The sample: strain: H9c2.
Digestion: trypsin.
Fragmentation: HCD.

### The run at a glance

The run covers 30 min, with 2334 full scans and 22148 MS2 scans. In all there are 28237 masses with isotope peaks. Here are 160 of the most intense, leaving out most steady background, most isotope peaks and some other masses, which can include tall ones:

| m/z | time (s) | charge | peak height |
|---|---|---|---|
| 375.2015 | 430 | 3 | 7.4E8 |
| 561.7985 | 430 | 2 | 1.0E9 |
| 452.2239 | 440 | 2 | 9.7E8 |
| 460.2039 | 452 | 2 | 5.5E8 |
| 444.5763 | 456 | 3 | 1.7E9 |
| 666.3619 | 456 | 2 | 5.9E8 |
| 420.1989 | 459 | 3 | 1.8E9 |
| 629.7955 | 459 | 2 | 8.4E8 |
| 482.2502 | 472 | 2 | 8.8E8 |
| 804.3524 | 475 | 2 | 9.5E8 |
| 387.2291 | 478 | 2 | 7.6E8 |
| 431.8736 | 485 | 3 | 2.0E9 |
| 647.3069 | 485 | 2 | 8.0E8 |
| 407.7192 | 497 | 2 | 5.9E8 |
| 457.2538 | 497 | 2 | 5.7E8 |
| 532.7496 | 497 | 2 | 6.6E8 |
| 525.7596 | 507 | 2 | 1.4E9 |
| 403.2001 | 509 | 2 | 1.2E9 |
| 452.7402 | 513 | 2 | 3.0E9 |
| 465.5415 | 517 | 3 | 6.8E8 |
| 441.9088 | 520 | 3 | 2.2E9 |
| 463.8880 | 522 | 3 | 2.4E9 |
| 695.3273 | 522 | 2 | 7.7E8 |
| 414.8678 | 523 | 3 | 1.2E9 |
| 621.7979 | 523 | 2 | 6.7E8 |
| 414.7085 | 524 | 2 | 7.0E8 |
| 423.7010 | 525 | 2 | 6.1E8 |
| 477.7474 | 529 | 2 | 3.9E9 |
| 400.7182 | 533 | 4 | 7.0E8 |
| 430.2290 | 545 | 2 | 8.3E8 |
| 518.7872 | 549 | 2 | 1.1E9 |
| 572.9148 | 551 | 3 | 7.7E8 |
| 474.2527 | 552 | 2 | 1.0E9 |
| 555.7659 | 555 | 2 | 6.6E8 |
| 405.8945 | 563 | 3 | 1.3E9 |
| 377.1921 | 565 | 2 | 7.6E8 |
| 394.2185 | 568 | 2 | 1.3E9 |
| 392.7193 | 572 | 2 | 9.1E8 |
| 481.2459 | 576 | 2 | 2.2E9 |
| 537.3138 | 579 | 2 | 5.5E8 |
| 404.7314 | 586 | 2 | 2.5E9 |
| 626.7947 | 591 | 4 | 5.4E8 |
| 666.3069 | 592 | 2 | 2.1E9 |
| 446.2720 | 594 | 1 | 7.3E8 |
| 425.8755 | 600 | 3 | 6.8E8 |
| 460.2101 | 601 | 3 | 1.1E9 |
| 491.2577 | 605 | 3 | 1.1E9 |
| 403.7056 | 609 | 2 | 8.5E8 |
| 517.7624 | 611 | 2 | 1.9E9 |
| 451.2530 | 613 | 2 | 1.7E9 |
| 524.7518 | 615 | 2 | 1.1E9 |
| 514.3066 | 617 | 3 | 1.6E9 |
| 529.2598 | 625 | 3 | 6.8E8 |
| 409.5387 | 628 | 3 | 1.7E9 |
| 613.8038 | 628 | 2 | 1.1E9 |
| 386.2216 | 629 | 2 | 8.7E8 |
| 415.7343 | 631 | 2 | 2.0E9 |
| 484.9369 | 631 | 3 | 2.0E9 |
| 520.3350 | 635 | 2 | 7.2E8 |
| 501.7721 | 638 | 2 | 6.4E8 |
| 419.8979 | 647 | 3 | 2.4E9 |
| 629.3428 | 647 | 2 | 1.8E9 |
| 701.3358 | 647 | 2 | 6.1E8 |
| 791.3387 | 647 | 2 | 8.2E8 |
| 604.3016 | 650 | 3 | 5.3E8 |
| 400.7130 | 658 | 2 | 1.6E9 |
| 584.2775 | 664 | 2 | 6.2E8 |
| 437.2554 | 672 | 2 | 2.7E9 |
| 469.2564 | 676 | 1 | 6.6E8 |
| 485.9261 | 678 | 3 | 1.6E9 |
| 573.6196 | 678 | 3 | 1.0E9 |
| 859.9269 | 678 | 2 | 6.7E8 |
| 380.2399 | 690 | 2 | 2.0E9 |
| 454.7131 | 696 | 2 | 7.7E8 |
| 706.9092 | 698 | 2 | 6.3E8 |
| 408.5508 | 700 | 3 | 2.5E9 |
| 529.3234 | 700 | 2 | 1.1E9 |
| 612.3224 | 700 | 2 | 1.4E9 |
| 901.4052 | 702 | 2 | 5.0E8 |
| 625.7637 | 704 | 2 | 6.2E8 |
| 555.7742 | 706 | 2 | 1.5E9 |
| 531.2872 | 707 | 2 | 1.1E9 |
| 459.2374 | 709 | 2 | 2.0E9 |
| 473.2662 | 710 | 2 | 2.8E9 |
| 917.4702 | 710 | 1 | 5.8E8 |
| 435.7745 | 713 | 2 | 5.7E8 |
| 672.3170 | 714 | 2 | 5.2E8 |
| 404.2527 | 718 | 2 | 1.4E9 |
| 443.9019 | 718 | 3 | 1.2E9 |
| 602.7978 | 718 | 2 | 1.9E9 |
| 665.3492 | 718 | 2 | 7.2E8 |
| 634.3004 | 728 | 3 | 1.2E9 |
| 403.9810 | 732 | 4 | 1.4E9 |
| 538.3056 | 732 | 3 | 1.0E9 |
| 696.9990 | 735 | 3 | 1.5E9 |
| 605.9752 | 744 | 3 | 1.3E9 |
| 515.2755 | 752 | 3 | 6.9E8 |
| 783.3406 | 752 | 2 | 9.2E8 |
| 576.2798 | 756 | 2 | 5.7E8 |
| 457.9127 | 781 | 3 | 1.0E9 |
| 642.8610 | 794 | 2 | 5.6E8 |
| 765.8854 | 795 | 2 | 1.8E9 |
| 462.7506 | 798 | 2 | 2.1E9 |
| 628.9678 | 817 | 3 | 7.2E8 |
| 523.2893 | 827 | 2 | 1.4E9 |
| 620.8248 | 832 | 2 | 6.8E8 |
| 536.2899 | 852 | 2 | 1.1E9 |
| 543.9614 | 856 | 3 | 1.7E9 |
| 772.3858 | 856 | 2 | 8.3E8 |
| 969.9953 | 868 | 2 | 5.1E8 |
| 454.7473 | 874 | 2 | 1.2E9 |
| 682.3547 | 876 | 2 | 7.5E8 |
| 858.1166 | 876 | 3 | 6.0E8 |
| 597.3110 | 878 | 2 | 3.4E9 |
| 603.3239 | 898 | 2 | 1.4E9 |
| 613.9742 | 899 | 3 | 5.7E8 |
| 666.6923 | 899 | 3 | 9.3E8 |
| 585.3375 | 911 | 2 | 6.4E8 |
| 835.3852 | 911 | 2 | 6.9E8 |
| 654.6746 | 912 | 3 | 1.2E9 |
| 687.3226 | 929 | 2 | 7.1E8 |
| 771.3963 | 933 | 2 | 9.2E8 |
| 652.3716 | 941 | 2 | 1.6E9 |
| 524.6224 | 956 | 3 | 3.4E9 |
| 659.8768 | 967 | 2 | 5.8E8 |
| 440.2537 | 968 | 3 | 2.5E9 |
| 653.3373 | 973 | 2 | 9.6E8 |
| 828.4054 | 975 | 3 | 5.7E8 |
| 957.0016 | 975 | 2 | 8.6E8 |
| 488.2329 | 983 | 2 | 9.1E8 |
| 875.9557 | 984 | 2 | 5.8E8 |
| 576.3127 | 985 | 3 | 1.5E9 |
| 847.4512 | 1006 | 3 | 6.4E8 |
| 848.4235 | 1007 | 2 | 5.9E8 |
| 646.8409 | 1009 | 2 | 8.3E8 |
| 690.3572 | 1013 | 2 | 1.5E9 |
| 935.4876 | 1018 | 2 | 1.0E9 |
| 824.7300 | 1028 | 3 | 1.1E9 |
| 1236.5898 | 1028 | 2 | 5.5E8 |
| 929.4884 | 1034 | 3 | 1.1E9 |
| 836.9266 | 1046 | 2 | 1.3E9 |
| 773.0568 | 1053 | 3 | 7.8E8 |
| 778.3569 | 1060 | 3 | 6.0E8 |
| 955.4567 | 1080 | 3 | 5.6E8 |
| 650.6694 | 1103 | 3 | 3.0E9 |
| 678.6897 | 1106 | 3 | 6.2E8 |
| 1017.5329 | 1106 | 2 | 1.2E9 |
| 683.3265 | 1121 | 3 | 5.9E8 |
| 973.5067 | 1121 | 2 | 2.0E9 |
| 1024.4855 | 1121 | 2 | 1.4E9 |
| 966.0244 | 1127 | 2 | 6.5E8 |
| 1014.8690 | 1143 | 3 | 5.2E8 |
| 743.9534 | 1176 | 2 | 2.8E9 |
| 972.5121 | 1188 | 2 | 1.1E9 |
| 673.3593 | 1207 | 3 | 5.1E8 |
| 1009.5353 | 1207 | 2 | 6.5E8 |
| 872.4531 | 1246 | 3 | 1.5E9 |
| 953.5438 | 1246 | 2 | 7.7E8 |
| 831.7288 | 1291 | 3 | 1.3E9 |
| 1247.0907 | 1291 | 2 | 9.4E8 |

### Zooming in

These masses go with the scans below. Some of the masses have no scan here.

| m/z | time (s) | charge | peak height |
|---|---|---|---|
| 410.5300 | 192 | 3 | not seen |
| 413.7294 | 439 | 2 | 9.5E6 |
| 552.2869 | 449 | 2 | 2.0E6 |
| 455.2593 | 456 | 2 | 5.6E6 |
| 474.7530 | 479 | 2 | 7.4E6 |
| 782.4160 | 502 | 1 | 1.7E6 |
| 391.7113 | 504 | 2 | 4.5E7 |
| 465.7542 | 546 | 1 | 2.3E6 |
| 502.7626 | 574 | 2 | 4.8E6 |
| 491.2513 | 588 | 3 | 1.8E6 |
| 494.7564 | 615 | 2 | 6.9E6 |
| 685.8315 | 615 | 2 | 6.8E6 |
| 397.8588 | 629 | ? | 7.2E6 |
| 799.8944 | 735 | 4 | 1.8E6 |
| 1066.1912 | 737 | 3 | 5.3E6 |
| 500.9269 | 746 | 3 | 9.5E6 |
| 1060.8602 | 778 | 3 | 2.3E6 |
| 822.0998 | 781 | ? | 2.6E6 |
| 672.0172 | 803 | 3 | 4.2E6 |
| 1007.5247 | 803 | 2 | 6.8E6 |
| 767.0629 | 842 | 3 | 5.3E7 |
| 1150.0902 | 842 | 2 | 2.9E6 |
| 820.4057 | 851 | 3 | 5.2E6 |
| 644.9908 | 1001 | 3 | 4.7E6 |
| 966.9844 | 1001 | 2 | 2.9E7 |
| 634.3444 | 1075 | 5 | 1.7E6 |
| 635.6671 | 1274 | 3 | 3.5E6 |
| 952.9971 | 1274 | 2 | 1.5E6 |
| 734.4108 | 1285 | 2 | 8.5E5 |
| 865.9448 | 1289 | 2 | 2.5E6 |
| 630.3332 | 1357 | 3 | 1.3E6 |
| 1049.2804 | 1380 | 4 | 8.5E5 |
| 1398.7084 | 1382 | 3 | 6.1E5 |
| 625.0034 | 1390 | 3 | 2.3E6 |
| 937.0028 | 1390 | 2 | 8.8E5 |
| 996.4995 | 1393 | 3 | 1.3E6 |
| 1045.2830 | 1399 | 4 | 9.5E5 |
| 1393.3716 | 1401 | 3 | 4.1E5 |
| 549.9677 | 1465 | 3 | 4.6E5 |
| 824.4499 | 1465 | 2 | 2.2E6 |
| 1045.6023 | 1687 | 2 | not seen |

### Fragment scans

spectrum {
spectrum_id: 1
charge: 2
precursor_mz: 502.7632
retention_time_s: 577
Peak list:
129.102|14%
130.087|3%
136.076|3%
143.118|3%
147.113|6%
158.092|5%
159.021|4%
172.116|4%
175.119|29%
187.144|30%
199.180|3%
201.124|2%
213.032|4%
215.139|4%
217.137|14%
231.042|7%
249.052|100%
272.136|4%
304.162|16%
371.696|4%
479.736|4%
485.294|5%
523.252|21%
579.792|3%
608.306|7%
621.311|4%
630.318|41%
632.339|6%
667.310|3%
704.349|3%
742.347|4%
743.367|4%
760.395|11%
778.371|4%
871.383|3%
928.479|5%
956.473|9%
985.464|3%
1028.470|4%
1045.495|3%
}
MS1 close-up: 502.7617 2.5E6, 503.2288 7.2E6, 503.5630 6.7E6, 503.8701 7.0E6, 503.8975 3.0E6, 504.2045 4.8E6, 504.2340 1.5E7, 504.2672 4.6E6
Peptide: MIQEGTVAR
Estimated probability: 0.90
Peak labels: 158.092 = y1-NH3, 175.119 = y1, 217.137 = a2, 371.696 = y7-H2O++, 632.339 = y6, 742.347 = b7-NH3, 743.367 = y7-NH3, 760.395 = y7

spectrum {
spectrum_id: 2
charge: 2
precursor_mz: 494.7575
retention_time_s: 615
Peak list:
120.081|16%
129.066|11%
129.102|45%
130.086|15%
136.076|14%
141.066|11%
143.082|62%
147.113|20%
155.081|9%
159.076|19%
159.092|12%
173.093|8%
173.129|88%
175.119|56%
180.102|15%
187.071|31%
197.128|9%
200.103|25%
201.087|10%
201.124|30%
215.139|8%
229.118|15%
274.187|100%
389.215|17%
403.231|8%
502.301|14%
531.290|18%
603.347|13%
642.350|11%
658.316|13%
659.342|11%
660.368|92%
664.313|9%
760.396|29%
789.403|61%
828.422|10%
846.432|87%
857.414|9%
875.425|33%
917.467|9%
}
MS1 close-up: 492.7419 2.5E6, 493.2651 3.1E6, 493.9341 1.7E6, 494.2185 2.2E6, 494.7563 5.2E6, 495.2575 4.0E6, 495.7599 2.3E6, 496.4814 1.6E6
Peptide: AAGEGTLDVR
Estimated probability: 0.99
Peak labels: 129.066 = AG internal, 141.066 = GT-H2O internal, 143.082 = b2, 159.076 = GT internal, 175.119 = y1, 187.071 = GE internal, 197.128 = TL-H2O internal, 200.103 = b3, 201.124 = LD-CO internal, 215.139 = TL internal, 229.118 = LD internal, 274.187 = y2, 389.215 = y3, 502.301 = y4, 603.347 = y5, 660.368 = y6, 789.403 = y7, 828.422 = y8-H2O, 846.432 = y8, 917.467 = y9

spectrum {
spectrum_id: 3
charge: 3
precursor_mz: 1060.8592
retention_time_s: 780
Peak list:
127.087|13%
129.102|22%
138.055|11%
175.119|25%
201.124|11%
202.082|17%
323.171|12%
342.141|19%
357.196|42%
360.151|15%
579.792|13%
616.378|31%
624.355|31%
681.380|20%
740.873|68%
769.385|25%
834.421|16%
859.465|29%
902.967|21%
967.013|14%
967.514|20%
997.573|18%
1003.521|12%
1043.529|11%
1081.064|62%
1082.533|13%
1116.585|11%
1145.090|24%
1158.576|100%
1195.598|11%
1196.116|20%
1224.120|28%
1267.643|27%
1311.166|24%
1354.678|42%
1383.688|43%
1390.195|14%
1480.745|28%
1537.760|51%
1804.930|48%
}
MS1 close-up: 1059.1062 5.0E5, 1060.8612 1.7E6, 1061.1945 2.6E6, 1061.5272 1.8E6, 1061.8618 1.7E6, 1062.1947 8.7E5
Peptide: ISNSASSSGTGAPMKPAVGPPQPSDQDTLVQR
Estimated probability: 0.99
Peak labels: 175.119 = y1, 201.124 = b2, 202.082 = SN internal, 323.171 = PPQ internal, 357.196 = y6-H2O++, 360.151 = SNSA internal, 579.792 = y10++, 616.378 = y5, 624.355 = PMKPAV internal, 740.873 = y13++, 769.385 = y14++, 859.465 = y7, 902.967 = y17++, 967.013 = y18++, 967.514 = y18++ isotope, 1081.064 = y20++, 1116.585 = y21++, 1145.090 = y22++, 1158.576 = y10, 1195.598 = y23++, 1224.120 = y24++, 1267.643 = y25++, 1311.166 = y26++, 1354.678 = y27++, 1383.688 = y12, 1390.195 = y28++, 1480.745 = y13, 1537.760 = y14, 1804.930 = y17

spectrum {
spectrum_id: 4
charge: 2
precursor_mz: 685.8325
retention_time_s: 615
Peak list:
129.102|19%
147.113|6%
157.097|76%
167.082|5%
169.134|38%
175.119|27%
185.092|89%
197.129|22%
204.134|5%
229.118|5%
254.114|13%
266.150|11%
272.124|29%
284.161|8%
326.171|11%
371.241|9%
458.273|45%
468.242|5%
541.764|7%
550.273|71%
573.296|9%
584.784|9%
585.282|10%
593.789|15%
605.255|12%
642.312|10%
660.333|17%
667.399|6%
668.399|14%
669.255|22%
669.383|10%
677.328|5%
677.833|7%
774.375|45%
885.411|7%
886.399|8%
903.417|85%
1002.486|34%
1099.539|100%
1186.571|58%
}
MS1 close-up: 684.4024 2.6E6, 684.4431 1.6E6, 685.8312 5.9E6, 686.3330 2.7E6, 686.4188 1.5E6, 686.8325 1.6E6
Peptide: SPSPVENSDSPVR
Estimated probability: 0.99
Peak labels: 157.097 = a2, 167.082 = b2-H2O, 169.134 = PV-CO internal, 175.119 = y1, 185.092 = b2, 197.129 = PV internal, 229.118 = VE internal, 254.114 = b3-H2O, 266.150 = SPV-H2O internal, 272.124 = b3, 284.161 = SPV internal, 326.171 = PVE internal, 371.241 = y3, 458.273 = y4, 468.242 = b5, 541.764 = y10-NH3++, 550.273 = y10++, 573.296 = y5, 584.784 = y11-H2O++, 585.282 = y11-H2O++ isotope, 593.789 = y11++, 642.312 = y12++, 660.333 = y6, 774.375 = y7, 885.411 = y8-H2O, 886.399 = y8-NH3, 903.417 = y8, 1002.486 = y9, 1099.539 = y10, 1186.571 = y11

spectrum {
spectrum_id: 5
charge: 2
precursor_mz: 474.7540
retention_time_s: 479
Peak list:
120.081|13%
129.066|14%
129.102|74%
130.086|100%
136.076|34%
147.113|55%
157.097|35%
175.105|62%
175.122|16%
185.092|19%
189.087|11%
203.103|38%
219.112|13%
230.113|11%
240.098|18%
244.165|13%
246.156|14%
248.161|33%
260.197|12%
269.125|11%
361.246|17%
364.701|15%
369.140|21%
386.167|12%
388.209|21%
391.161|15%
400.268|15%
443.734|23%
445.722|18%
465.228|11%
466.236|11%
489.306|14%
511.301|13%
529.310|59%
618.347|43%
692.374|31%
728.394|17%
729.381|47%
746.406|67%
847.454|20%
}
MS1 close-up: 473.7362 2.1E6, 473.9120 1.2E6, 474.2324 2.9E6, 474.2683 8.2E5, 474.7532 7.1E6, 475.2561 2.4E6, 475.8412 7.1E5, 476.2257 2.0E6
Peptide: TTQEQLTK
Estimated probability: 0.99
Peak labels: 129.102 = y1-H2O, 130.086 = y1-NH3, 147.113 = y1, 185.092 = b2-H2O, 203.103 = b2, 230.113 = TQ internal, 248.161 = y2, 361.246 = y3, 364.701 = y6-H2O++, 386.167 = QEQ internal, 489.306 = y4, 618.347 = y5, 728.394 = y6-H2O, 729.381 = y6-NH3, 746.406 = y6, 847.454 = y7

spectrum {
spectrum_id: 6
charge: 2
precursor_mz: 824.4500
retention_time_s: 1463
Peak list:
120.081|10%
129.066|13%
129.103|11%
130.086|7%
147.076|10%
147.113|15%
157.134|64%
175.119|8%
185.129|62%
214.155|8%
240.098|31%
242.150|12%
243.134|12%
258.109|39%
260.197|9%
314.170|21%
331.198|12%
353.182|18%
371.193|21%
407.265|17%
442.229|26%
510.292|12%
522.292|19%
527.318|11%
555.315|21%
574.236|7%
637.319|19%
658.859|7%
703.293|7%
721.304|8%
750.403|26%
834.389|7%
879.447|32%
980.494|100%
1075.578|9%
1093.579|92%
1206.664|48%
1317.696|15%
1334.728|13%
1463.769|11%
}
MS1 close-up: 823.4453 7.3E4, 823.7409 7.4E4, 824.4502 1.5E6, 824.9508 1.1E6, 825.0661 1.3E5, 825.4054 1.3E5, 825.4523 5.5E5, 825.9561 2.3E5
Peptide: ALEQLLTELDDFLK
Estimated probability: 0.99
Peak labels: 120.081 = imm F, 129.103 = y1-H2O, 130.086 = y1-NH3, 147.113 = y1, 157.134 = a2, 185.129 = b2, 214.155 = QL-CO internal, 240.098 = EQ-H2O internal, 242.150 = QL internal, 243.134 = LE internal, 258.109 = EQ internal, 260.197 = y2, 314.170 = b3, 353.182 = LEQ-H2O internal, 371.193 = LEQ internal, 407.265 = y3, 442.229 = b4, 522.292 = y4, 527.318 = a5, 555.315 = b5, 637.319 = y5, 658.859 = y11-H2O++, 750.403 = y6, 879.447 = y7, 980.494 = y8, 1093.579 = y9, 1206.664 = y10, 1317.696 = y11-NH3, 1334.728 = y11, 1463.769 = y12

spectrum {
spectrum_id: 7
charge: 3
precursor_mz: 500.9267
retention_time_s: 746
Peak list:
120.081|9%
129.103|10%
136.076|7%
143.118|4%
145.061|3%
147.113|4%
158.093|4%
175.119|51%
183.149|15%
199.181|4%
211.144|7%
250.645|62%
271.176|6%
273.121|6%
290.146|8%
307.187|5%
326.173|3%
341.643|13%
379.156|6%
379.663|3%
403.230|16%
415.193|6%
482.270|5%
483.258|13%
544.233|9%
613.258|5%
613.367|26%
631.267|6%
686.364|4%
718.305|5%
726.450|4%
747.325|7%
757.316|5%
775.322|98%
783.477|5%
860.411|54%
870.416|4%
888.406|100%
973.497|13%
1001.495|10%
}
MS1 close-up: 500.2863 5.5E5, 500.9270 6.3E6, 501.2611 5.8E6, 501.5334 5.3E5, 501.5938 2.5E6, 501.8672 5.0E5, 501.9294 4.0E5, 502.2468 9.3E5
Peptide: REEESSGLLPIDR
Estimated probability: 0.99
Peak labels: 145.061 = SG internal, 158.093 = y1-NH3, 175.119 = y1, 183.149 = LP-CO internal, 211.144 = LP internal, 250.645 = y4++, 273.121 = y2-NH3, 290.146 = y2, 307.187 = y5++, 326.173 = PID internal, 379.156 = b7-H2O++, 403.230 = y3, 415.193 = b3, 482.270 = y4-H2O, 483.258 = y4-NH3, 544.233 = b4, 613.258 = b5-H2O, 613.367 = y5, 631.267 = b5, 718.305 = b6, 726.450 = y6, 747.325 = a7, 757.316 = b7-H2O, 775.322 = b7, 783.477 = y7, 860.411 = a8, 888.406 = b8, 973.497 = a9, 1001.495 = b9

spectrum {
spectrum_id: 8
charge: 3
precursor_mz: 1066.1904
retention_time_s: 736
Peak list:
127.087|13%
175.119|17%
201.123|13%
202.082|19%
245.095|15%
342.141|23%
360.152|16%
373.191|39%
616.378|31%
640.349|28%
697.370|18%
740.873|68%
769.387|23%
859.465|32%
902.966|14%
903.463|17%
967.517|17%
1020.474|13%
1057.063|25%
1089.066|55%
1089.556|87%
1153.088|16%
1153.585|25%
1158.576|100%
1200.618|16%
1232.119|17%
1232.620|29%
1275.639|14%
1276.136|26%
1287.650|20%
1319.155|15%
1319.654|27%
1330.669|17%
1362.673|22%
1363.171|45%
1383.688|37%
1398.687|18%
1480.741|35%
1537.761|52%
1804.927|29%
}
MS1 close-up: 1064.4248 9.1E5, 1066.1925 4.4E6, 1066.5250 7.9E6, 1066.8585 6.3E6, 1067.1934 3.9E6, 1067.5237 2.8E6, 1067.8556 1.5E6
Compared with scan 3, this peptide measures about 15.99 Da heavier. Recurring here: that scan's y10, y12, y13, y13++, y14, y14++, y17 and y17++. Shifted by that mass, divided by the ion's charge: that scan's y20++ to 1089.066, y22++ to 1153.088, y24++ to 1232.119, y25++ to 1275.639, y26++ to 1319.155.
Peptide: ISNSASSSGTGAPM(+15.99)KPAVGPPQPSDQDTLVQR
Estimated probability: 0.90
Peak labels: 175.119 = y1, 201.123 = b2, 202.082 = SN internal, 245.095 = PM(+15.99) internal, 360.152 = SNSA internal, 373.191 = PM(+15.99)K internal, 616.378 = y5, 640.349 = PM(+15.99)KPAV internal, 740.873 = y13++, 769.387 = y14++, 859.465 = y7, 902.966 = y17++, 903.463 = y17++ isotope, 1057.063 = y20-CH4SO++, 1089.066 = y20++, 1153.088 = y22++, 1153.585 = y22++ isotope, 1158.576 = y10, 1232.119 = y24++, 1232.620 = y24++ isotope, 1275.639 = y25++, 1276.136 = y25++ isotope, 1319.155 = y26++, 1319.654 = y26++ isotope, 1330.669 = y27-CH4SO++, 1362.673 = y27++, 1363.171 = y27++ isotope, 1383.688 = y12, 1480.741 = y13, 1537.761 = y14, 1804.927 = y17

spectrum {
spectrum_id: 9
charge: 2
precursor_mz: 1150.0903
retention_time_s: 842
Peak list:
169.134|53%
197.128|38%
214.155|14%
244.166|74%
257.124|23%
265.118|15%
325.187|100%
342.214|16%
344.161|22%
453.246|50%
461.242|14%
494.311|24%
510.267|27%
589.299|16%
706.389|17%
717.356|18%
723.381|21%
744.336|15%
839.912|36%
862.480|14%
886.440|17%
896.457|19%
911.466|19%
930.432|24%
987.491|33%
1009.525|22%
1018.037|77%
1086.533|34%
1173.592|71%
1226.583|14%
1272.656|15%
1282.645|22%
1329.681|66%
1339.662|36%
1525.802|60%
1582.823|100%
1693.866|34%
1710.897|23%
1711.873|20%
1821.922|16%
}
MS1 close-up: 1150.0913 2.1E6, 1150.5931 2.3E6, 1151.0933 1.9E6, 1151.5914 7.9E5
Peptide: YTPVQQGPVGVSVTYGGDHIPK
Estimated probability: 0.99
Peak labels: 169.134 = PV-CO internal, 197.128 = PV internal, 244.166 = y2, 257.124 = QQ internal, 265.118 = b2, 325.187 = PVQ internal, 344.161 = b3-H2O, 453.246 = PVQQ internal, 461.242 = b4, 494.311 = y4, 510.267 = PVQQG internal, 589.299 = b5, 717.356 = b6, 723.381 = y7, 886.440 = y8, 911.466 = y18-NH3++, 987.491 = y9, 1018.037 = y20++, 1173.592 = y11, 1272.656 = y12, 1329.681 = y13, 1525.802 = y15, 1582.823 = y16, 1693.866 = y17-NH3, 1710.897 = y17, 1821.922 = y18-NH3

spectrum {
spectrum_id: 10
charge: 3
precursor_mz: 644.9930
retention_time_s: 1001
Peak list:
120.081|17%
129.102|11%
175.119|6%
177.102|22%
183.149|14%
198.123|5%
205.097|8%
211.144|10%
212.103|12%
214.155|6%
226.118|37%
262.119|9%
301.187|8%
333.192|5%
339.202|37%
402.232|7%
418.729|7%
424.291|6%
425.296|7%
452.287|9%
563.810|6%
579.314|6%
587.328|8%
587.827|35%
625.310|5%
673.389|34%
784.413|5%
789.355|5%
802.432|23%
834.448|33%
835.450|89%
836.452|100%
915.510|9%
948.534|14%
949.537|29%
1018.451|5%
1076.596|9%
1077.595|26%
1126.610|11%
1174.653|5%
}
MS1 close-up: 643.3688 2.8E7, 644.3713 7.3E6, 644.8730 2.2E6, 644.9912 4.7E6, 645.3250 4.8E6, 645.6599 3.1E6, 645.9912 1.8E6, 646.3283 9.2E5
Peptide: GFGVDTETPNLEGTLTGPK
Estimated probability: 0.90
Peak labels: 120.081 = imm F, 129.102 = y1-H2O, 177.102 = a2, 205.097 = b2, 262.119 = b3, 301.187 = y3, 402.232 = y4, 563.810 = y11++, 673.389 = y7, 784.413 = y8-H2O, 802.432 = y8, 915.510 = y9, 1018.451 = b10, 1126.610 = y11

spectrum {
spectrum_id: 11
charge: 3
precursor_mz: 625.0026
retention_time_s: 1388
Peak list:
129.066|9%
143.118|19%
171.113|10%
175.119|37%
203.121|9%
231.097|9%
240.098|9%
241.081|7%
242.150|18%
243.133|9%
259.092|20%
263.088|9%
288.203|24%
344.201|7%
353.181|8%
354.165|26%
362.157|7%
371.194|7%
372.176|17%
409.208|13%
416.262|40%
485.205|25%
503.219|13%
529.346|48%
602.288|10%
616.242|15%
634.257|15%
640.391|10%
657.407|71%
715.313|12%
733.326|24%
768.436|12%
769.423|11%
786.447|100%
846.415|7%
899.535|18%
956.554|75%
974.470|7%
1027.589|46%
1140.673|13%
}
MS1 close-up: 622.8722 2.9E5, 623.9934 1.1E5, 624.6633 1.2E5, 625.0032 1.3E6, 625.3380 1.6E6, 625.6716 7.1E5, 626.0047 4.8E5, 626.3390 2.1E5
Peptide: EELMMVLAGLEQLQIR
Estimated probability: 0.99
Peak labels: 129.066 = AG internal, 143.118 = GL-CO internal, 171.113 = GL internal, 175.119 = y1, 231.097 = a2, 241.081 = b2-H2O, 242.150 = QL internal, 243.133 = EL internal, 259.092 = b2, 263.088 = MM internal, 288.203 = y2, 344.201 = MVL internal, 353.181 = LEQ-H2O internal, 354.165 = b3-H2O, 362.157 = MMV internal, 371.194 = LEQ internal, 372.176 = b3, 416.262 = y3, 485.205 = b4-H2O, 503.219 = b4, 529.346 = y4, 616.242 = b5-H2O, 634.257 = b5, 657.407 = y5, 715.313 = b6-H2O, 733.326 = b6, 768.436 = y6-H2O, 769.423 = y6-NH3, 786.447 = y6, 846.415 = b7, 899.535 = y7, 956.554 = y8, 974.470 = b9, 1027.589 = y9, 1140.673 = y10

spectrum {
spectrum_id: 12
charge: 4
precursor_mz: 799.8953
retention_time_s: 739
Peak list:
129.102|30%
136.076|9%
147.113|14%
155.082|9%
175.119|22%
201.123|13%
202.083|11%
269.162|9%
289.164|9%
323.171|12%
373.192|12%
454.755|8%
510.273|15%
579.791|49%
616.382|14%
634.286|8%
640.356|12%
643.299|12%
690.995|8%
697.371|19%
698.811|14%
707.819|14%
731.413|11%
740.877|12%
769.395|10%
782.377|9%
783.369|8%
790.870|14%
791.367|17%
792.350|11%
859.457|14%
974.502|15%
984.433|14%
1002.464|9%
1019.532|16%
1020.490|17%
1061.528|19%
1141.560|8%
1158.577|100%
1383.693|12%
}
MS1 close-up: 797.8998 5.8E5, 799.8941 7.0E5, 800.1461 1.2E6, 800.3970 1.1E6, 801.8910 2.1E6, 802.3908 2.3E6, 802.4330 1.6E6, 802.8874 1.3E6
Same neutral mass as scan 8, in a different charge state and at about the same time. The peaks in common include scan 8's b2, y1, y5, y7, y10, y12, y13++ and y14++.
Peptide: ISNSASSSGTGAPM(+15.99)KPAVGPPQPSDQDTLVQR
Estimated probability: 0.90
Peak labels: 155.082 = GP internal, 175.119 = y1, 201.123 = b2, 202.083 = SN internal, 323.171 = PPQ internal, 373.192 = PM(+15.99)K internal, 579.791 = y10++, 616.382 = y5, 640.356 = PM(+15.99)KPAV internal, 731.413 = y6, 740.877 = y13++, 769.395 = y14++, 791.367 = b9, 859.457 = y7, 974.502 = y8, 1002.464 = b12-H2O, 1061.528 = y9, 1141.560 = y10-NH3, 1158.577 = y10, 1383.693 = y12

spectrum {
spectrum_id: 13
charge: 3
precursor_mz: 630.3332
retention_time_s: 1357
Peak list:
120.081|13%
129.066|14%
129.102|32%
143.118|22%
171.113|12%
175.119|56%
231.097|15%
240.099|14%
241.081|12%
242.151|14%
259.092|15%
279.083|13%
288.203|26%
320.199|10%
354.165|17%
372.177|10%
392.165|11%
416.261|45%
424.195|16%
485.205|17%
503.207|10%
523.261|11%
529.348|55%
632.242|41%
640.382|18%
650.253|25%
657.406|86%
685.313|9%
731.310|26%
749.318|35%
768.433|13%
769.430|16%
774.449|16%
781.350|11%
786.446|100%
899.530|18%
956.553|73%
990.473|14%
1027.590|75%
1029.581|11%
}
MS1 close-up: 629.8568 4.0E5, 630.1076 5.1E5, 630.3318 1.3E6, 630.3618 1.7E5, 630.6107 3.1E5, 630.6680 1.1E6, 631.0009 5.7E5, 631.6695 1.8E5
Compared with scan 11, this peptide measures about 15.99 Da heavier. The peaks in common include that scan's y2, y3, y4, y5, y6, y7, y8 and y9. Shifted by that mass: scan 11's b5 to 650.253, b6 to 749.318, b9 to 990.473.
Peptide: EELMM(+15.99)VLAGLEQLQIR
Estimated probability: 0.95
Peak labels: 129.066 = AG internal, 143.118 = GL-CO internal, 171.113 = GL internal, 175.119 = y1, 231.097 = a2, 241.081 = b2-H2O, 242.151 = QL internal, 259.092 = b2, 279.083 = MM(+15.99) internal, 288.203 = y2, 354.165 = b3-H2O, 372.177 = b3, 392.165 = LMM(+15.99) internal, 416.261 = y3, 485.205 = b4-H2O, 529.348 = y4, 632.242 = b5-H2O, 640.382 = y5-NH3, 650.253 = b5, 657.406 = y5, 731.310 = b6-H2O, 749.318 = b6, 768.433 = y6-H2O, 786.446 = y6, 899.530 = y7, 956.553 = y8, 990.473 = b9, 1027.590 = y9

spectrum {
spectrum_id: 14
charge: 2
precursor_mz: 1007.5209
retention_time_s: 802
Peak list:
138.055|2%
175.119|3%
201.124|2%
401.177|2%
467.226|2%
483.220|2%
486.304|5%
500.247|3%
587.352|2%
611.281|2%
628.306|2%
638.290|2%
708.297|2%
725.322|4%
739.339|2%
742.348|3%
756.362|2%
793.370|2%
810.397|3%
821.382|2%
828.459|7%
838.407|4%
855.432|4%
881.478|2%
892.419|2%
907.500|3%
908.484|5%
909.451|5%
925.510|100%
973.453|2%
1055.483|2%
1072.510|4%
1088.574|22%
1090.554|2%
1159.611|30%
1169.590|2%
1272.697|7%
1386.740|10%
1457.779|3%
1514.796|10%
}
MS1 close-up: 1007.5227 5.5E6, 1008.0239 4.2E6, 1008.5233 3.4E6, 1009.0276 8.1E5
Peptide: VTGNQGANIAYPPGSTPTIR
Estimated probability: 0.99
Peak labels: 175.119 = y1, 201.124 = b2, 401.177 = TGNQ internal, 483.220 = b5-NH3, 486.304 = y4, 500.247 = b5, 587.352 = y5, 611.281 = b7-NH3, 628.306 = b7, 725.322 = b8-NH3, 742.348 = b8, 828.459 = y8, 838.407 = b9-NH3, 855.432 = b9, 907.500 = y9-H2O, 908.484 = y9-NH3, 909.451 = b10-NH3, 925.510 = y9, 1072.510 = b11-NH3, 1088.574 = y10, 1159.611 = y11, 1272.697 = y12, 1386.740 = y13, 1457.779 = y14, 1514.796 = y15

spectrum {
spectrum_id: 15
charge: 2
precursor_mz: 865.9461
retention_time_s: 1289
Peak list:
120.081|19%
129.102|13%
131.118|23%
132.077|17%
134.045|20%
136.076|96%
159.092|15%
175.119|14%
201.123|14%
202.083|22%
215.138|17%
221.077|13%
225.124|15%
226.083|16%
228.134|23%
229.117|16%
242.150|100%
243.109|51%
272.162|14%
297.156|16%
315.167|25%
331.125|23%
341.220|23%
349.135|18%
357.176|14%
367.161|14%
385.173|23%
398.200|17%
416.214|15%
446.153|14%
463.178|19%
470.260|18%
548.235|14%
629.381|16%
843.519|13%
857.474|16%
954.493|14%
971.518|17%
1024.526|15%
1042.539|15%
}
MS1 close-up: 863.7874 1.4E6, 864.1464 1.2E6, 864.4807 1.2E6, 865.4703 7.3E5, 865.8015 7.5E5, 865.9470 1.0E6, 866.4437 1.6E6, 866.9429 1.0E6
Peptide: LQVELDSVTGLLNQSD
Estimated probability: 0.99
Peak labels: 134.045 = y1, 221.077 = y2, 225.124 = b2-NH3, 242.150 = b2, 272.162 = TGL internal, 331.125 = y3-H2O, 341.220 = b3, 349.135 = y3, 357.176 = QVE internal, 446.153 = y4-NH3, 463.178 = y4, 470.260 = b4, 1024.526 = b10-H2O, 1042.539 = b10

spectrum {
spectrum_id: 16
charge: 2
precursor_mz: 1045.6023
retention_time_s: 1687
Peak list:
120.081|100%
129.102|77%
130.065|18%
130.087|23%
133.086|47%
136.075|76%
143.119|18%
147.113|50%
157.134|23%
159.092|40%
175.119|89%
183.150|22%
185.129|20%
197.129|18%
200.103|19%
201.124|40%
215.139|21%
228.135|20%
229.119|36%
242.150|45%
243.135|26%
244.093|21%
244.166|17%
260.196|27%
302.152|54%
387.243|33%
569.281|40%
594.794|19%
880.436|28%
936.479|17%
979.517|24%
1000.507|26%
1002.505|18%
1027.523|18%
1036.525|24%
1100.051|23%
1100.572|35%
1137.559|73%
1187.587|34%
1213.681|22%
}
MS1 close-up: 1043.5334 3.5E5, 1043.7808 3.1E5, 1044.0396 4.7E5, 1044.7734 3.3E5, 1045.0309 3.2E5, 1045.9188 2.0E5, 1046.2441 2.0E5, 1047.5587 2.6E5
Peptide: no peptide assigned

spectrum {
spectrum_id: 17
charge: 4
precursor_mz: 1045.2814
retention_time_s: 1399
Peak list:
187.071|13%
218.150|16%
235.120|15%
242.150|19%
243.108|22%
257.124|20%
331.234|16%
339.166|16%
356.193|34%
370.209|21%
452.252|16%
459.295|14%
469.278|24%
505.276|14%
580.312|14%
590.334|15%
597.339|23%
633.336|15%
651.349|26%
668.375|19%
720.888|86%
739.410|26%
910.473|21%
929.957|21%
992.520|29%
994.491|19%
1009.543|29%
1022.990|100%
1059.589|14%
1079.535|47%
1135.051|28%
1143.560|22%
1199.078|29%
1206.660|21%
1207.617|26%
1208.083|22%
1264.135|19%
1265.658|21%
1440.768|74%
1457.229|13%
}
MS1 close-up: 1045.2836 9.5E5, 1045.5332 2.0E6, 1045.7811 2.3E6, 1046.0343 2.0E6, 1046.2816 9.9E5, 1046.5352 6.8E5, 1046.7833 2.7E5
Peptide: QNLLQAAGNVGQASGELLQQIGESDTDPHFQDILMQLAK
Estimated probability: 0.99
Peak labels: 187.071 = GE internal, 218.150 = y2, 235.120 = PH internal, 242.150 = LQ internal, 243.108 = b2, 257.124 = QQ internal, 331.234 = y3, 339.166 = b3-NH3, 356.193 = b3, 370.209 = LQQ internal, 452.252 = b4-NH3, 459.295 = y4, 469.278 = b4, 580.312 = b5-NH3, 590.334 = y5, 597.339 = b5, 651.349 = b6-NH3, 668.375 = b6, 720.888 = y12++, 739.410 = b7, 910.473 = b9, 929.957 = y16++, 992.520 = b10-NH3, 1009.543 = b10, 1022.990 = y18++, 1059.589 = y9, 1079.535 = y19++, 1135.051 = y20-NH3++, 1143.560 = y20++, 1199.078 = y21-NH3++, 1206.660 = y10, 1264.135 = y22++, 1265.658 = b13, 1440.768 = y12, 1457.229 = y26++

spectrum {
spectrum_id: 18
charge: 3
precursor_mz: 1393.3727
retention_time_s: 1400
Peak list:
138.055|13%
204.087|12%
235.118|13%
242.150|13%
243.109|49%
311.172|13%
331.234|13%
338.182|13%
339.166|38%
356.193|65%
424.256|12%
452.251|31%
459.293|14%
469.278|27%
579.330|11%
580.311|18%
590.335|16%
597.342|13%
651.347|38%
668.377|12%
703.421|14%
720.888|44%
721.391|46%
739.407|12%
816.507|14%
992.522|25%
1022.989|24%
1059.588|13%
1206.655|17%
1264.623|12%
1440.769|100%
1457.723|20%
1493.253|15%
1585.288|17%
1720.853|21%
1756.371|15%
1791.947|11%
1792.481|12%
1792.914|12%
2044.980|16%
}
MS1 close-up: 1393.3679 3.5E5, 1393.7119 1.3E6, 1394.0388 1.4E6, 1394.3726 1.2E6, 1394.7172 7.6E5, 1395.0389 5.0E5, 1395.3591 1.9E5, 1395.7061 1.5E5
The same neutral mass as scan 17, at another charge and at about the same time. Shared peaks include scan 17's y3, y4, y5, y9, y10, y12, y12++ and y18++.
Peptide: QNLLQAAGNVGQASGELLQQIGESDTDPHFQDILMQLAK
Estimated probability: 0.90
Peak labels: 235.118 = PH internal, 242.150 = LQ internal, 243.109 = b2, 331.234 = y3, 338.182 = b3-H2O, 339.166 = b3-NH3, 356.193 = b3, 452.251 = b4-NH3, 459.293 = y4, 469.278 = b4, 579.330 = b5-H2O, 580.311 = b5-NH3, 590.335 = y5, 597.342 = b5, 651.347 = b6-NH3, 668.377 = b6, 703.421 = y6, 720.888 = y12++, 721.391 = b7-H2O, 739.407 = b7, 816.507 = y7, 992.522 = b10-NH3, 1022.989 = y18++, 1059.588 = y9, 1206.655 = y10, 1440.769 = y12, 1585.288 = y29++, 2044.980 = y18

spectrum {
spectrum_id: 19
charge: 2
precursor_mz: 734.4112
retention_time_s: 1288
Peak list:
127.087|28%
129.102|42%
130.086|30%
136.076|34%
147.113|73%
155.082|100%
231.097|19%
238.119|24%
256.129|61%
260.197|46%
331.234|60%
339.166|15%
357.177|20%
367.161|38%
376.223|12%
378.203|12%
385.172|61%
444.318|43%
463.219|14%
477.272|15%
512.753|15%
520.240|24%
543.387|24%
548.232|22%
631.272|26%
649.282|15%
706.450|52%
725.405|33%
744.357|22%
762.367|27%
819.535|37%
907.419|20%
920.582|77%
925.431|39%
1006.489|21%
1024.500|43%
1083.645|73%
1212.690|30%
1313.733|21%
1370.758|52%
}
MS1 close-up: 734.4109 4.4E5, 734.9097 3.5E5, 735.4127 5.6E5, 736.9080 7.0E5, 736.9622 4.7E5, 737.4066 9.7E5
Peptide: PGTEYTIYVIALK
Estimated probability: 0.99
Peak labels: 127.087 = a2, 129.102 = y1-H2O, 130.086 = y1-NH3, 136.076 = imm Y, 147.113 = y1, 155.082 = b2, 231.097 = TE internal, 238.119 = b3-H2O, 256.129 = b3, 260.197 = y2, 331.234 = y3, 357.177 = a4, 367.161 = b4-H2O, 376.223 = IYV internal, 378.203 = YTI internal, 385.172 = b4, 444.318 = y4, 477.272 = TIYV internal, 520.240 = a5, 543.387 = y5, 548.232 = b5, 631.272 = b6-H2O, 649.282 = b6, 706.450 = y6, 725.405 = precursor-H2O++, 744.357 = b7-H2O, 762.367 = b7, 819.535 = y7, 907.419 = b8-H2O, 920.582 = y8, 925.431 = b8, 1006.489 = b9-H2O, 1024.500 = b9, 1083.645 = y9, 1212.690 = y10, 1313.733 = y11, 1370.758 = y12

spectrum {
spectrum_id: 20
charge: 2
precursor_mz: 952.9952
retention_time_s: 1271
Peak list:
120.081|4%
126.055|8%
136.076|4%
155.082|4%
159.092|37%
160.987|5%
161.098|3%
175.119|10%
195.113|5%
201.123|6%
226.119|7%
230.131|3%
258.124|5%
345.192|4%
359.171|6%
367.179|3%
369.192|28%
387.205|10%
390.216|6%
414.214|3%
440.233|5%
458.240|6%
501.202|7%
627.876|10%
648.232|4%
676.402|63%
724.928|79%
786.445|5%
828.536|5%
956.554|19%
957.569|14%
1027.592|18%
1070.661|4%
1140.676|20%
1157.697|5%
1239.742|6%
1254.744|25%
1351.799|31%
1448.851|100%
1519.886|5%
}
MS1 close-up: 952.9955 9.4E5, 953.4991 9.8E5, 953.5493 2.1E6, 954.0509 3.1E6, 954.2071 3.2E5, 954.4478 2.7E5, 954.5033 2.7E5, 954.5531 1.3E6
Relative to scan 13, this peptide measures about 16.00 Da heavier. The peaks in common include that scan's y1, y6, y8 and y9.
Peptide: EELM(+15.99)M(+15.99)VLAGLEQLQIR
Estimated probability: 0.90
Peak labels: 175.119 = y1, 501.202 = b4-H2O, 648.232 = b5-H2O, 786.445 = y6, 956.554 = y8, 1027.592 = y9, 1140.676 = y10, 1239.742 = y11
Apparently also in the isolation window: VTWAPPPSIELTNLLVR, 2+, precursor 953.55. Ions: 201.123 = b2, 387.205 = b3, 458.240 = b4, 828.536 = y7, 957.569 = y8, 1070.661 = y9, 1157.697 = y10, 1254.744 = y11, 1351.799 = y12, 1448.851 = y13, 1519.886 = y14

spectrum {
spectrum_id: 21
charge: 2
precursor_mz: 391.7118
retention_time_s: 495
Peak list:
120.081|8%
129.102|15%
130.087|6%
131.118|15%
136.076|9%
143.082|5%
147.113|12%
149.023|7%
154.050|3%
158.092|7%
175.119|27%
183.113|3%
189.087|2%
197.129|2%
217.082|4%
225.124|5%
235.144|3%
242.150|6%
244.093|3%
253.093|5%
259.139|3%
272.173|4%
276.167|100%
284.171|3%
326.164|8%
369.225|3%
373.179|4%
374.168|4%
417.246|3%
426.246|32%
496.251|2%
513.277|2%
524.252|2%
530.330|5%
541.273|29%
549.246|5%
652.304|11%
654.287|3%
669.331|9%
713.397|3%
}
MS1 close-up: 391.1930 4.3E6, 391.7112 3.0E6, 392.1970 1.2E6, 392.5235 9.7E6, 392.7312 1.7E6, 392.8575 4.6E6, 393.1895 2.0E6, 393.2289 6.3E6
Peptide: LQDGPPR
Estimated probability: 0.95
Peak labels: 158.092 = y1-NH3, 175.119 = y1, 225.124 = b2-NH3, 242.150 = b2, 272.173 = y2, 326.164 = y6-H2O++, 369.225 = y3, 426.246 = y4, 524.252 = y5-NH3, 541.273 = y5, 652.304 = y6-NH3, 669.331 = y6

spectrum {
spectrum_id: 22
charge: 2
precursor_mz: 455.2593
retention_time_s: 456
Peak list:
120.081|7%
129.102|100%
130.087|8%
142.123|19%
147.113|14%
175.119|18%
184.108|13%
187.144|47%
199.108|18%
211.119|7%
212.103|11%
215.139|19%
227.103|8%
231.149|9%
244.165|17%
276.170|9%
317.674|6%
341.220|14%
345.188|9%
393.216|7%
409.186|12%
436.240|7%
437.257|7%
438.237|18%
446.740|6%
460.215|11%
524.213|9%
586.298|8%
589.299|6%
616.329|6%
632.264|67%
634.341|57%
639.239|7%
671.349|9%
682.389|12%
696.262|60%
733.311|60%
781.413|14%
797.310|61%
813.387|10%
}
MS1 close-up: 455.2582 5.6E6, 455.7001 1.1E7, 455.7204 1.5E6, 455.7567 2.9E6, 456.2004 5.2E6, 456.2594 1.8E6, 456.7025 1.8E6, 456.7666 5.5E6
Peptide: KFPTSTTK
Estimated probability: 0.90
Peak labels: 120.081 = imm F, 129.102 = y1-H2O, 130.087 = y1-NH3, 147.113 = y1, 276.170 = b2, 317.674 = y6++, 436.240 = y4, 446.740 = precursor-NH3++, 616.329 = y6-H2O, 634.341 = y6, 781.413 = y7
Apparently also in the isolation window: ITGDDSM(+15.99)R, 2+, precursor 455.70. Ions: 175.119 = y1, 215.139 = b2, 409.186 = y3, 524.213 = y4, 639.239 = y5, 696.262 = y6, 797.310 = y7

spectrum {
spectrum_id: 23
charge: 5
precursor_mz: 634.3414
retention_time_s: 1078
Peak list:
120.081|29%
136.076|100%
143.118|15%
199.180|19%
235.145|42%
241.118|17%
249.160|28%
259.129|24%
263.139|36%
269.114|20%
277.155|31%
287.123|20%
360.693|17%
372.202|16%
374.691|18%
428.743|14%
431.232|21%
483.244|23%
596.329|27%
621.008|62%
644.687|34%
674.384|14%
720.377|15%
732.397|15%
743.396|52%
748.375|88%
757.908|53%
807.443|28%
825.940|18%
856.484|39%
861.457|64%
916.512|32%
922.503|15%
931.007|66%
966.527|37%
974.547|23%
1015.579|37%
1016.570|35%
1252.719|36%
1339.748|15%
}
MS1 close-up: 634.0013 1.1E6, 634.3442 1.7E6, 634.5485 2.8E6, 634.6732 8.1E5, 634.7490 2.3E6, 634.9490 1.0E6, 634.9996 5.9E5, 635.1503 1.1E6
Peptide: PHGASQGLLLYVAPLSSHSPSLVLFLNHGR
Estimated probability: 0.90
Peak labels: 120.081 = imm F, 136.076 = imm Y, 235.145 = YV-CO internal, 249.160 = LY-CO internal, 263.139 = YV internal, 277.155 = LY internal, 372.202 = y6++, 374.691 = b8++, 428.743 = y7++, 431.232 = b9++, 483.244 = y4, 596.329 = y5, 621.008 = y17+++, 644.687 = y18+++, 720.377 = a8, 743.396 = y6, 748.375 = b8, 825.940 = y15++, 856.484 = y7, 861.457 = b9, 922.503 = y17-NH3++, 931.007 = y17++, 966.527 = y18++, 974.547 = b10, 1252.719 = y11, 1339.748 = y12

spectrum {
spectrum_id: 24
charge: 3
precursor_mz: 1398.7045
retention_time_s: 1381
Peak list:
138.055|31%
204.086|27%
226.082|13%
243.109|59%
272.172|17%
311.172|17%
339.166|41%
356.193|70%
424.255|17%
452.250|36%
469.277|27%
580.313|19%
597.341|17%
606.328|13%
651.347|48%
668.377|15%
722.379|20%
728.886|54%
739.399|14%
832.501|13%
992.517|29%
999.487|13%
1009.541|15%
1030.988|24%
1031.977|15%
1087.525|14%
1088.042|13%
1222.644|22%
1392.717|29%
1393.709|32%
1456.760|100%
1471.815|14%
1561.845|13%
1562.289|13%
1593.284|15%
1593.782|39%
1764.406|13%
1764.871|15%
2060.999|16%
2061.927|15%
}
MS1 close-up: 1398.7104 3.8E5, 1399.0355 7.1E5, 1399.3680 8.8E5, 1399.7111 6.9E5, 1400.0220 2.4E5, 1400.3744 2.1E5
Against scan 17, this peptide measures about 16.00 Da heavier. The peaks in common include scan 17's b2, b3, b4, b5, b6, b7 and b10. Shifted by that mass, divided by the ion's charge: scan 17's y5 to 606.328, y10 to 1222.644, y12 to 1456.760, y12++ to 728.886, y18++ to 1030.988.
Peptide: QNLLQAAGNVGQASGELLQQIGESDTDPHFQDILM(+15.99)QLAK
Estimated probability: 0.90
Peak labels: 226.082 = b2-NH3, 243.109 = b2, 339.166 = b3-NH3, 356.193 = b3, 452.250 = b4-NH3, 469.277 = b4, 580.313 = b5-NH3, 597.341 = b5, 606.328 = y5, 651.347 = b6-NH3, 668.377 = b6, 722.379 = b7-NH3, 728.886 = y12++, 739.399 = b7, 832.501 = y7, 992.517 = b10-NH3, 1009.541 = b10, 1030.988 = y18++, 1087.525 = y19++, 1222.644 = y10, 1392.717 = precursor-H2O+++, 1456.760 = y12, 1593.284 = y29++, 1593.782 = y29++ isotope, 2060.999 = y18

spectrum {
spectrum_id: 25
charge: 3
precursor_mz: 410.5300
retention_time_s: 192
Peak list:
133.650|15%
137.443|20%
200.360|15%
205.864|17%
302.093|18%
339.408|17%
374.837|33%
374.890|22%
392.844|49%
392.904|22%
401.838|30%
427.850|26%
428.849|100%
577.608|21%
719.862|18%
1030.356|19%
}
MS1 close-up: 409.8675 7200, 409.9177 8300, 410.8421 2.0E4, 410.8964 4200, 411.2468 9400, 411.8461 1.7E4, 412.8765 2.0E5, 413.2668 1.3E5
Peptide: no peptide assigned

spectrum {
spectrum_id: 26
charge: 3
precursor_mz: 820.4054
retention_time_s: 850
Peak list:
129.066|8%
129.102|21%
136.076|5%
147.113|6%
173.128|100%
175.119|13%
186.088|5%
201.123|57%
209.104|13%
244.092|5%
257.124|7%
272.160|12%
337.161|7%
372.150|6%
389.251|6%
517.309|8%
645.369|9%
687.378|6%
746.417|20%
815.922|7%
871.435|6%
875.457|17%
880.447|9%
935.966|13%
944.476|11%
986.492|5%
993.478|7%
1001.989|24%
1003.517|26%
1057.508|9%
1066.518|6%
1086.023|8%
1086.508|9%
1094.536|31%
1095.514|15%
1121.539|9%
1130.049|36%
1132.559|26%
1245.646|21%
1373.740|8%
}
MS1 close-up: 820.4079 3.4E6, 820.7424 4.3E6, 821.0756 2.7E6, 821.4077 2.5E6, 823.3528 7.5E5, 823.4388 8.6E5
Peptide: SLAGQDQEEQKLEQETQQTLR
Estimated probability: 0.99
Peak labels: 129.066 = AG internal, 173.128 = a2, 175.119 = y1, 186.088 = GQ internal, 201.123 = b2, 244.092 = QD internal, 257.124 = QQ internal, 272.160 = b3, 372.150 = QDQ internal, 389.251 = y3, 517.309 = y4, 645.369 = y5, 687.378 = y11++, 746.417 = y6, 815.922 = y13++, 871.435 = y14-H2O++, 875.457 = y7, 880.447 = y14++, 935.966 = y15-NH3++, 944.476 = y15++, 986.492 = y8-NH3, 993.478 = y16-NH3++, 1001.989 = y16++, 1003.517 = y8, 1057.508 = y17-NH3++, 1086.023 = y18-NH3++, 1086.508 = b19++, 1094.536 = y18++, 1121.539 = y19-NH3++, 1130.049 = y19++, 1132.559 = y9, 1245.646 = y10, 1373.740 = y11

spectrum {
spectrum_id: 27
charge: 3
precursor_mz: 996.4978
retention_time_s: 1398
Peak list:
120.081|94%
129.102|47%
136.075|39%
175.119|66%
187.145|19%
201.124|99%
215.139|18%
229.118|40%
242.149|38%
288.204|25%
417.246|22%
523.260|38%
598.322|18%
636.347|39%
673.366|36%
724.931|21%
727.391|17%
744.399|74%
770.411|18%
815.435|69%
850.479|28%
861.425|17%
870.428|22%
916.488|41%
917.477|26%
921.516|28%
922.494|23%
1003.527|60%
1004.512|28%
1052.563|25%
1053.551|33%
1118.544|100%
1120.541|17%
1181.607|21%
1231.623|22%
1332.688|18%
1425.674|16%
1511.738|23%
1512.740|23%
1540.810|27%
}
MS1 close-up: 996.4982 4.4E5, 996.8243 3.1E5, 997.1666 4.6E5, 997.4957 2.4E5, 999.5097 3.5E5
Peptide: IQENIQVFDFQLSDEEMATILSFNR
Estimated probability: 0.55
Alternatives: IQENIQVFDFQLSDQEMATILSFNR as its M+1 isotope, 0.30
More than one peptide fits the precursor and some of the fragments.
Peak labels for the leading candidate: 120.081 = imm F, 175.119 = y1, 242.149 = b2, 523.260 = y4, 598.322 = b5, 636.347 = y5, 850.479 = y7, 921.516 = y8, 1052.563 = y9, 1181.607 = y10, 1425.674 = y12

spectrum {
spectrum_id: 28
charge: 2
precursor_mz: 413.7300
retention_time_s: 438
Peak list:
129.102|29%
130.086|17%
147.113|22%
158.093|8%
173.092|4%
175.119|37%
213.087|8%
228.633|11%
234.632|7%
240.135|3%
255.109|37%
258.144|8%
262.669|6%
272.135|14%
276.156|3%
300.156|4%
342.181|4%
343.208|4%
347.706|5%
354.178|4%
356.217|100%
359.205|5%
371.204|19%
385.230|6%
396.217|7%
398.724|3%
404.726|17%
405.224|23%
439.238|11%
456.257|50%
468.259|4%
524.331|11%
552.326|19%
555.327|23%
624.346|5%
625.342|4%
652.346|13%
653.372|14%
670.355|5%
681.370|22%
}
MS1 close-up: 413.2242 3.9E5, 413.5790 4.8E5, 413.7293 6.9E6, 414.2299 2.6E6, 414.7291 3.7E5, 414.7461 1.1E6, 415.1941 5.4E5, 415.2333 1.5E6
Peptide: DRVPPSR
Estimated probability: 0.98
Peak labels: 158.093 = y1-NH3, 175.119 = y1, 228.633 = y4++, 234.632 = b4++, 255.109 = b2-NH3, 272.135 = b2, 342.181 = y3-NH3, 343.208 = a3, 347.706 = y6-NH3++, 354.178 = b3-NH3, 356.217 = y6++, 359.205 = y3, 371.204 = b3, 404.726 = precursor-H2O++, 456.257 = y4, 468.259 = b4, 555.327 = y5, 624.346 = a6, 652.346 = b6

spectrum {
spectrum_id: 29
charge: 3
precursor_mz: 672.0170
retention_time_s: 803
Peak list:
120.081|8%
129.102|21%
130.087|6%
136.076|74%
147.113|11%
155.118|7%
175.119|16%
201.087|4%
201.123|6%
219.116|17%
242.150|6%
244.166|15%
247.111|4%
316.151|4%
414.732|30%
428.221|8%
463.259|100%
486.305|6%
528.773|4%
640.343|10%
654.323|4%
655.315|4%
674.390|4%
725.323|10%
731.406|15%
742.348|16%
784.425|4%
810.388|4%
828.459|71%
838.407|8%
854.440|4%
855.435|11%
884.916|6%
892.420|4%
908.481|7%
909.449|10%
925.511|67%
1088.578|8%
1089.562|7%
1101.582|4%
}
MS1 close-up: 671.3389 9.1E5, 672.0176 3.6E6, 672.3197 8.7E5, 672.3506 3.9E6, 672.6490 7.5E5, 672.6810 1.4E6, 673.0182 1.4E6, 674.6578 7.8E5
Same neutral mass as scan 14, in a different charge state and at about the same time. The peaks in common include that scan's b2, b8, b9, y1, y4, y8, y9 and y10.
Peptide: VTGNQGANIAYPPGSTPTIR
Estimated probability: 0.99
Peak labels: 136.076 = imm Y, 175.119 = y1, 201.123 = b2, 414.732 = y8++, 463.259 = y9++, 486.305 = y4, 674.390 = y6, 725.323 = b8-NH3, 731.406 = y7, 742.348 = b8, 828.459 = y8, 838.407 = b9-NH3, 855.435 = b9, 908.481 = y9-NH3, 909.449 = b10-NH3, 925.511 = y9, 1088.578 = y10

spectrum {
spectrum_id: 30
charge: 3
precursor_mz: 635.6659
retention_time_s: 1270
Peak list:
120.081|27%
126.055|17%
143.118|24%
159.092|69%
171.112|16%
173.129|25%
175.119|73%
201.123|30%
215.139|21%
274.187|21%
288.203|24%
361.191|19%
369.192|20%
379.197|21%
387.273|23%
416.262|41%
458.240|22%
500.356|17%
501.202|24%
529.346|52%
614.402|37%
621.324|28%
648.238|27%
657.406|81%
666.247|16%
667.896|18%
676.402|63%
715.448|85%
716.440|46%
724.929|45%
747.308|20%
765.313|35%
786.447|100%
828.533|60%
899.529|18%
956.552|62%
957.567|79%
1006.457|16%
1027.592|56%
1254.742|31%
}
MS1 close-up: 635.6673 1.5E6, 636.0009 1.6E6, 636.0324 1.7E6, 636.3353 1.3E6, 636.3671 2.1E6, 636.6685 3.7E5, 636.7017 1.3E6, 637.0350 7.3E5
The same neutral mass as scan 20, in a different charge state and at about the same time. Recurring here: scan 20's y1, y6, y8 and y9.
Peptide: EELM(+15.99)M(+15.99)VLAGLEQLQIR
Estimated probability: 0.99
Peak labels: 143.118 = GL-CO internal, 171.112 = GL internal, 175.119 = y1, 288.203 = y2, 416.262 = y3, 501.202 = b4-H2O, 529.346 = y4, 648.238 = b5-H2O, 657.406 = y5, 666.247 = b5, 747.308 = b6-H2O, 765.313 = b6, 786.447 = y6, 899.529 = y7, 956.552 = y8, 1006.457 = b9, 1027.592 = y9
Apparently also in the isolation window: VTWAPPPSIELTNLLVR, 3+, precursor 636.03. Ions: 201.123 = b2, 274.187 = y2, 387.273 = y3, 458.240 = b4, 500.356 = y4, 614.402 = y5, 715.448 = y6, 828.533 = y7, 957.567 = y8, 1254.742 = y11

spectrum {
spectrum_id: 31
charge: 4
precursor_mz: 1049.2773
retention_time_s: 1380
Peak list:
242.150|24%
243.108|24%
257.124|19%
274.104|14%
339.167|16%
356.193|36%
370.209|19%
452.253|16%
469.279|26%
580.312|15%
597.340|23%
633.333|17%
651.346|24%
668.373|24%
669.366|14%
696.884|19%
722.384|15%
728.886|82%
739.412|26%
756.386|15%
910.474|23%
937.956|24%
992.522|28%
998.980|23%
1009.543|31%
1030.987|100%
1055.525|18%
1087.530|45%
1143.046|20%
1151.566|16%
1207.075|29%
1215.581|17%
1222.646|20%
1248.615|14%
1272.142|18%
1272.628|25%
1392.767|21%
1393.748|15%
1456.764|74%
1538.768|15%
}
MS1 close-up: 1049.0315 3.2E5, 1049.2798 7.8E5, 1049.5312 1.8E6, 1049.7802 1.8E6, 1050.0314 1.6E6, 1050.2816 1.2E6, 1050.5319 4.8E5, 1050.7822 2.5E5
The same neutral mass as scan 24, in a different charge state and at about the same time. Recurring here: that scan's b6, b7, b10, y10, y12, y12++, y18++ and y19++.
Peptide: QNLLQAAGNVGQASGELLQQIGESDTDPHFQDILM(+15.99)QLAK
Estimated probability: 0.90
Peak labels: 242.150 = LQ internal, 243.108 = b2, 257.124 = QQ internal, 274.104 = SGE internal, 339.167 = b3-NH3, 356.193 = b3, 370.209 = LQQ internal, 452.253 = b4-NH3, 469.279 = b4, 580.312 = b5-NH3, 597.340 = b5, 651.346 = b6-NH3, 668.373 = b6, 696.884 = y12-CH4SO++, 722.384 = b7-NH3, 728.886 = y12++, 739.412 = b7, 910.474 = b9, 937.956 = y16++, 992.522 = b10-NH3, 998.980 = y18-CH4SO++, 1009.543 = b10, 1030.987 = y18++, 1055.525 = y19-CH4SO++, 1087.530 = y19++, 1143.046 = y20-NH3++, 1151.566 = y20++, 1207.075 = y21-NH3++, 1215.581 = y21++, 1222.646 = y10, 1272.142 = y22++, 1392.767 = y12-CH4SO, 1456.764 = y12, 1538.768 = b16

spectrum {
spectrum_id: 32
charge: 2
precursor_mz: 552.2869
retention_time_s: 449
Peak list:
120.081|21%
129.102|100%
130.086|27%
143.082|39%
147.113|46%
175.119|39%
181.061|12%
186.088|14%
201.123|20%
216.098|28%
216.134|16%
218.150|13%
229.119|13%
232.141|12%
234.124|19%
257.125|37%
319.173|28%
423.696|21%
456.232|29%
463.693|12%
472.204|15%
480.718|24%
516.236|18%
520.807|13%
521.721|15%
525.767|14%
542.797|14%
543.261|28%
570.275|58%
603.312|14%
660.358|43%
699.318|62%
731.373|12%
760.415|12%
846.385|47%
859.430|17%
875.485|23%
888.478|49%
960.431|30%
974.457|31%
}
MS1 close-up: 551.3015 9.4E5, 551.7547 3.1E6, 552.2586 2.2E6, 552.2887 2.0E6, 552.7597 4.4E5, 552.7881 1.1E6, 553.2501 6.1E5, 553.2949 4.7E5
Peptide: SQGADKDLAAK
Estimated probability: 0.90
Peak labels: 129.102 = y1-H2O, 130.086 = y1-NH3, 147.113 = y1, 201.123 = y2-NH3, 216.098 = b2, 218.150 = y2, 760.415 = y7, 888.478 = y9
Apparently also in the isolation window: AANFENHSGR, 2+, precursor 551.75. Ions: 143.082 = b2, 175.119 = y1, 232.141 = y2, 257.125 = b3, 319.173 = y3, 456.232 = y4, 570.275 = y5, 699.318 = y6, 846.385 = y7, 960.431 = y8

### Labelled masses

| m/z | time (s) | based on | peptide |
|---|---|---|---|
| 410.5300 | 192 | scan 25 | unknown |
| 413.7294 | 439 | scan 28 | DRVPPSR |
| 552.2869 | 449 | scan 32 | SQGADKDLAAK |
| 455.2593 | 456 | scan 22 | KFPTSTTK |
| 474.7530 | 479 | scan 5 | TTQEQLTK |
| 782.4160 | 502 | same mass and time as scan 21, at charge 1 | LQDGPPR |
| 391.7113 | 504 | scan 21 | LQDGPPR |
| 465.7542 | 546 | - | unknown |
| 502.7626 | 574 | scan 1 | MIQEGTVAR |
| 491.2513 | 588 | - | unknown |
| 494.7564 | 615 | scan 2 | AAGEGTLDVR |
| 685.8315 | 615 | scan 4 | SPSPVENSDSPVR |
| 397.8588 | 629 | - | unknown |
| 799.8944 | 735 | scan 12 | ISNSASSSGTGAPM(+15.99)KPAVGPPQPSDQDTLVQR |
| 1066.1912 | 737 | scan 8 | ISNSASSSGTGAPM(+15.99)KPAVGPPQPSDQDTLVQR |
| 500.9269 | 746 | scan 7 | REEESSGLLPIDR |
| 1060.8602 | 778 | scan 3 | ISNSASSSGTGAPMKPAVGPPQPSDQDTLVQR |
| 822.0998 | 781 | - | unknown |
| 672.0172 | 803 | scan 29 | VTGNQGANIAYPPGSTPTIR |
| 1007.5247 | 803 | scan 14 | VTGNQGANIAYPPGSTPTIR |
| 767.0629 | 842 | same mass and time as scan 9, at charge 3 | YTPVQQGPVGVSVTYGGDHIPK |
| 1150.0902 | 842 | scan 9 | YTPVQQGPVGVSVTYGGDHIPK |
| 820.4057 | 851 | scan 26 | SLAGQDQEEQKLEQETQQTLR |
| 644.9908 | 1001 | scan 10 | GFGVDTETPNLEGTLTGPK |
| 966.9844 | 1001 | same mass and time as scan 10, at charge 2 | GFGVDTETPNLEGTLTGPK |
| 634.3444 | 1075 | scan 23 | PHGASQGLLLYVAPLSSHSPSLVLFLNHGR |
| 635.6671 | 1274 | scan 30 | EELM(+15.99)M(+15.99)VLAGLEQLQIR |
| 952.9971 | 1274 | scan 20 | EELM(+15.99)M(+15.99)VLAGLEQLQIR |
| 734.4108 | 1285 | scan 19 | PGTEYTIYVIALK |
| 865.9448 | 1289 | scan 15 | LQVELDSVTGLLNQSD |
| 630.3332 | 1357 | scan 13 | EELMM(+15.99)VLAGLEQLQIR |
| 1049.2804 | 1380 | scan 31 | QNLLQAAGNVGQASGELLQQIGESDTDPHFQDILM(+15.99)QLAK |
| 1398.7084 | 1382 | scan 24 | QNLLQAAGNVGQASGELLQQIGESDTDPHFQDILM(+15.99)QLAK |
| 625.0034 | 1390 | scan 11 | EELMMVLAGLEQLQIR |
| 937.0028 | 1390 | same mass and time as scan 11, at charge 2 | EELMMVLAGLEQLQIR |
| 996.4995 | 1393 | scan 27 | IQENIQVFDFQLSDEEMATILSFNR (uncertain) |
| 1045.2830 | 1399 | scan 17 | QNLLQAAGNVGQASGELLQQIGESDTDPHFQDILMQLAK |
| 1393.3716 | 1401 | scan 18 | QNLLQAAGNVGQASGELLQQIGESDTDPHFQDILMQLAK |
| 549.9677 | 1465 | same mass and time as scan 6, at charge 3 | ALEQLLTELDDFLK |
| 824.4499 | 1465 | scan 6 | ALEQLLTELDDFLK |
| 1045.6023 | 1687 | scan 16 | unknown |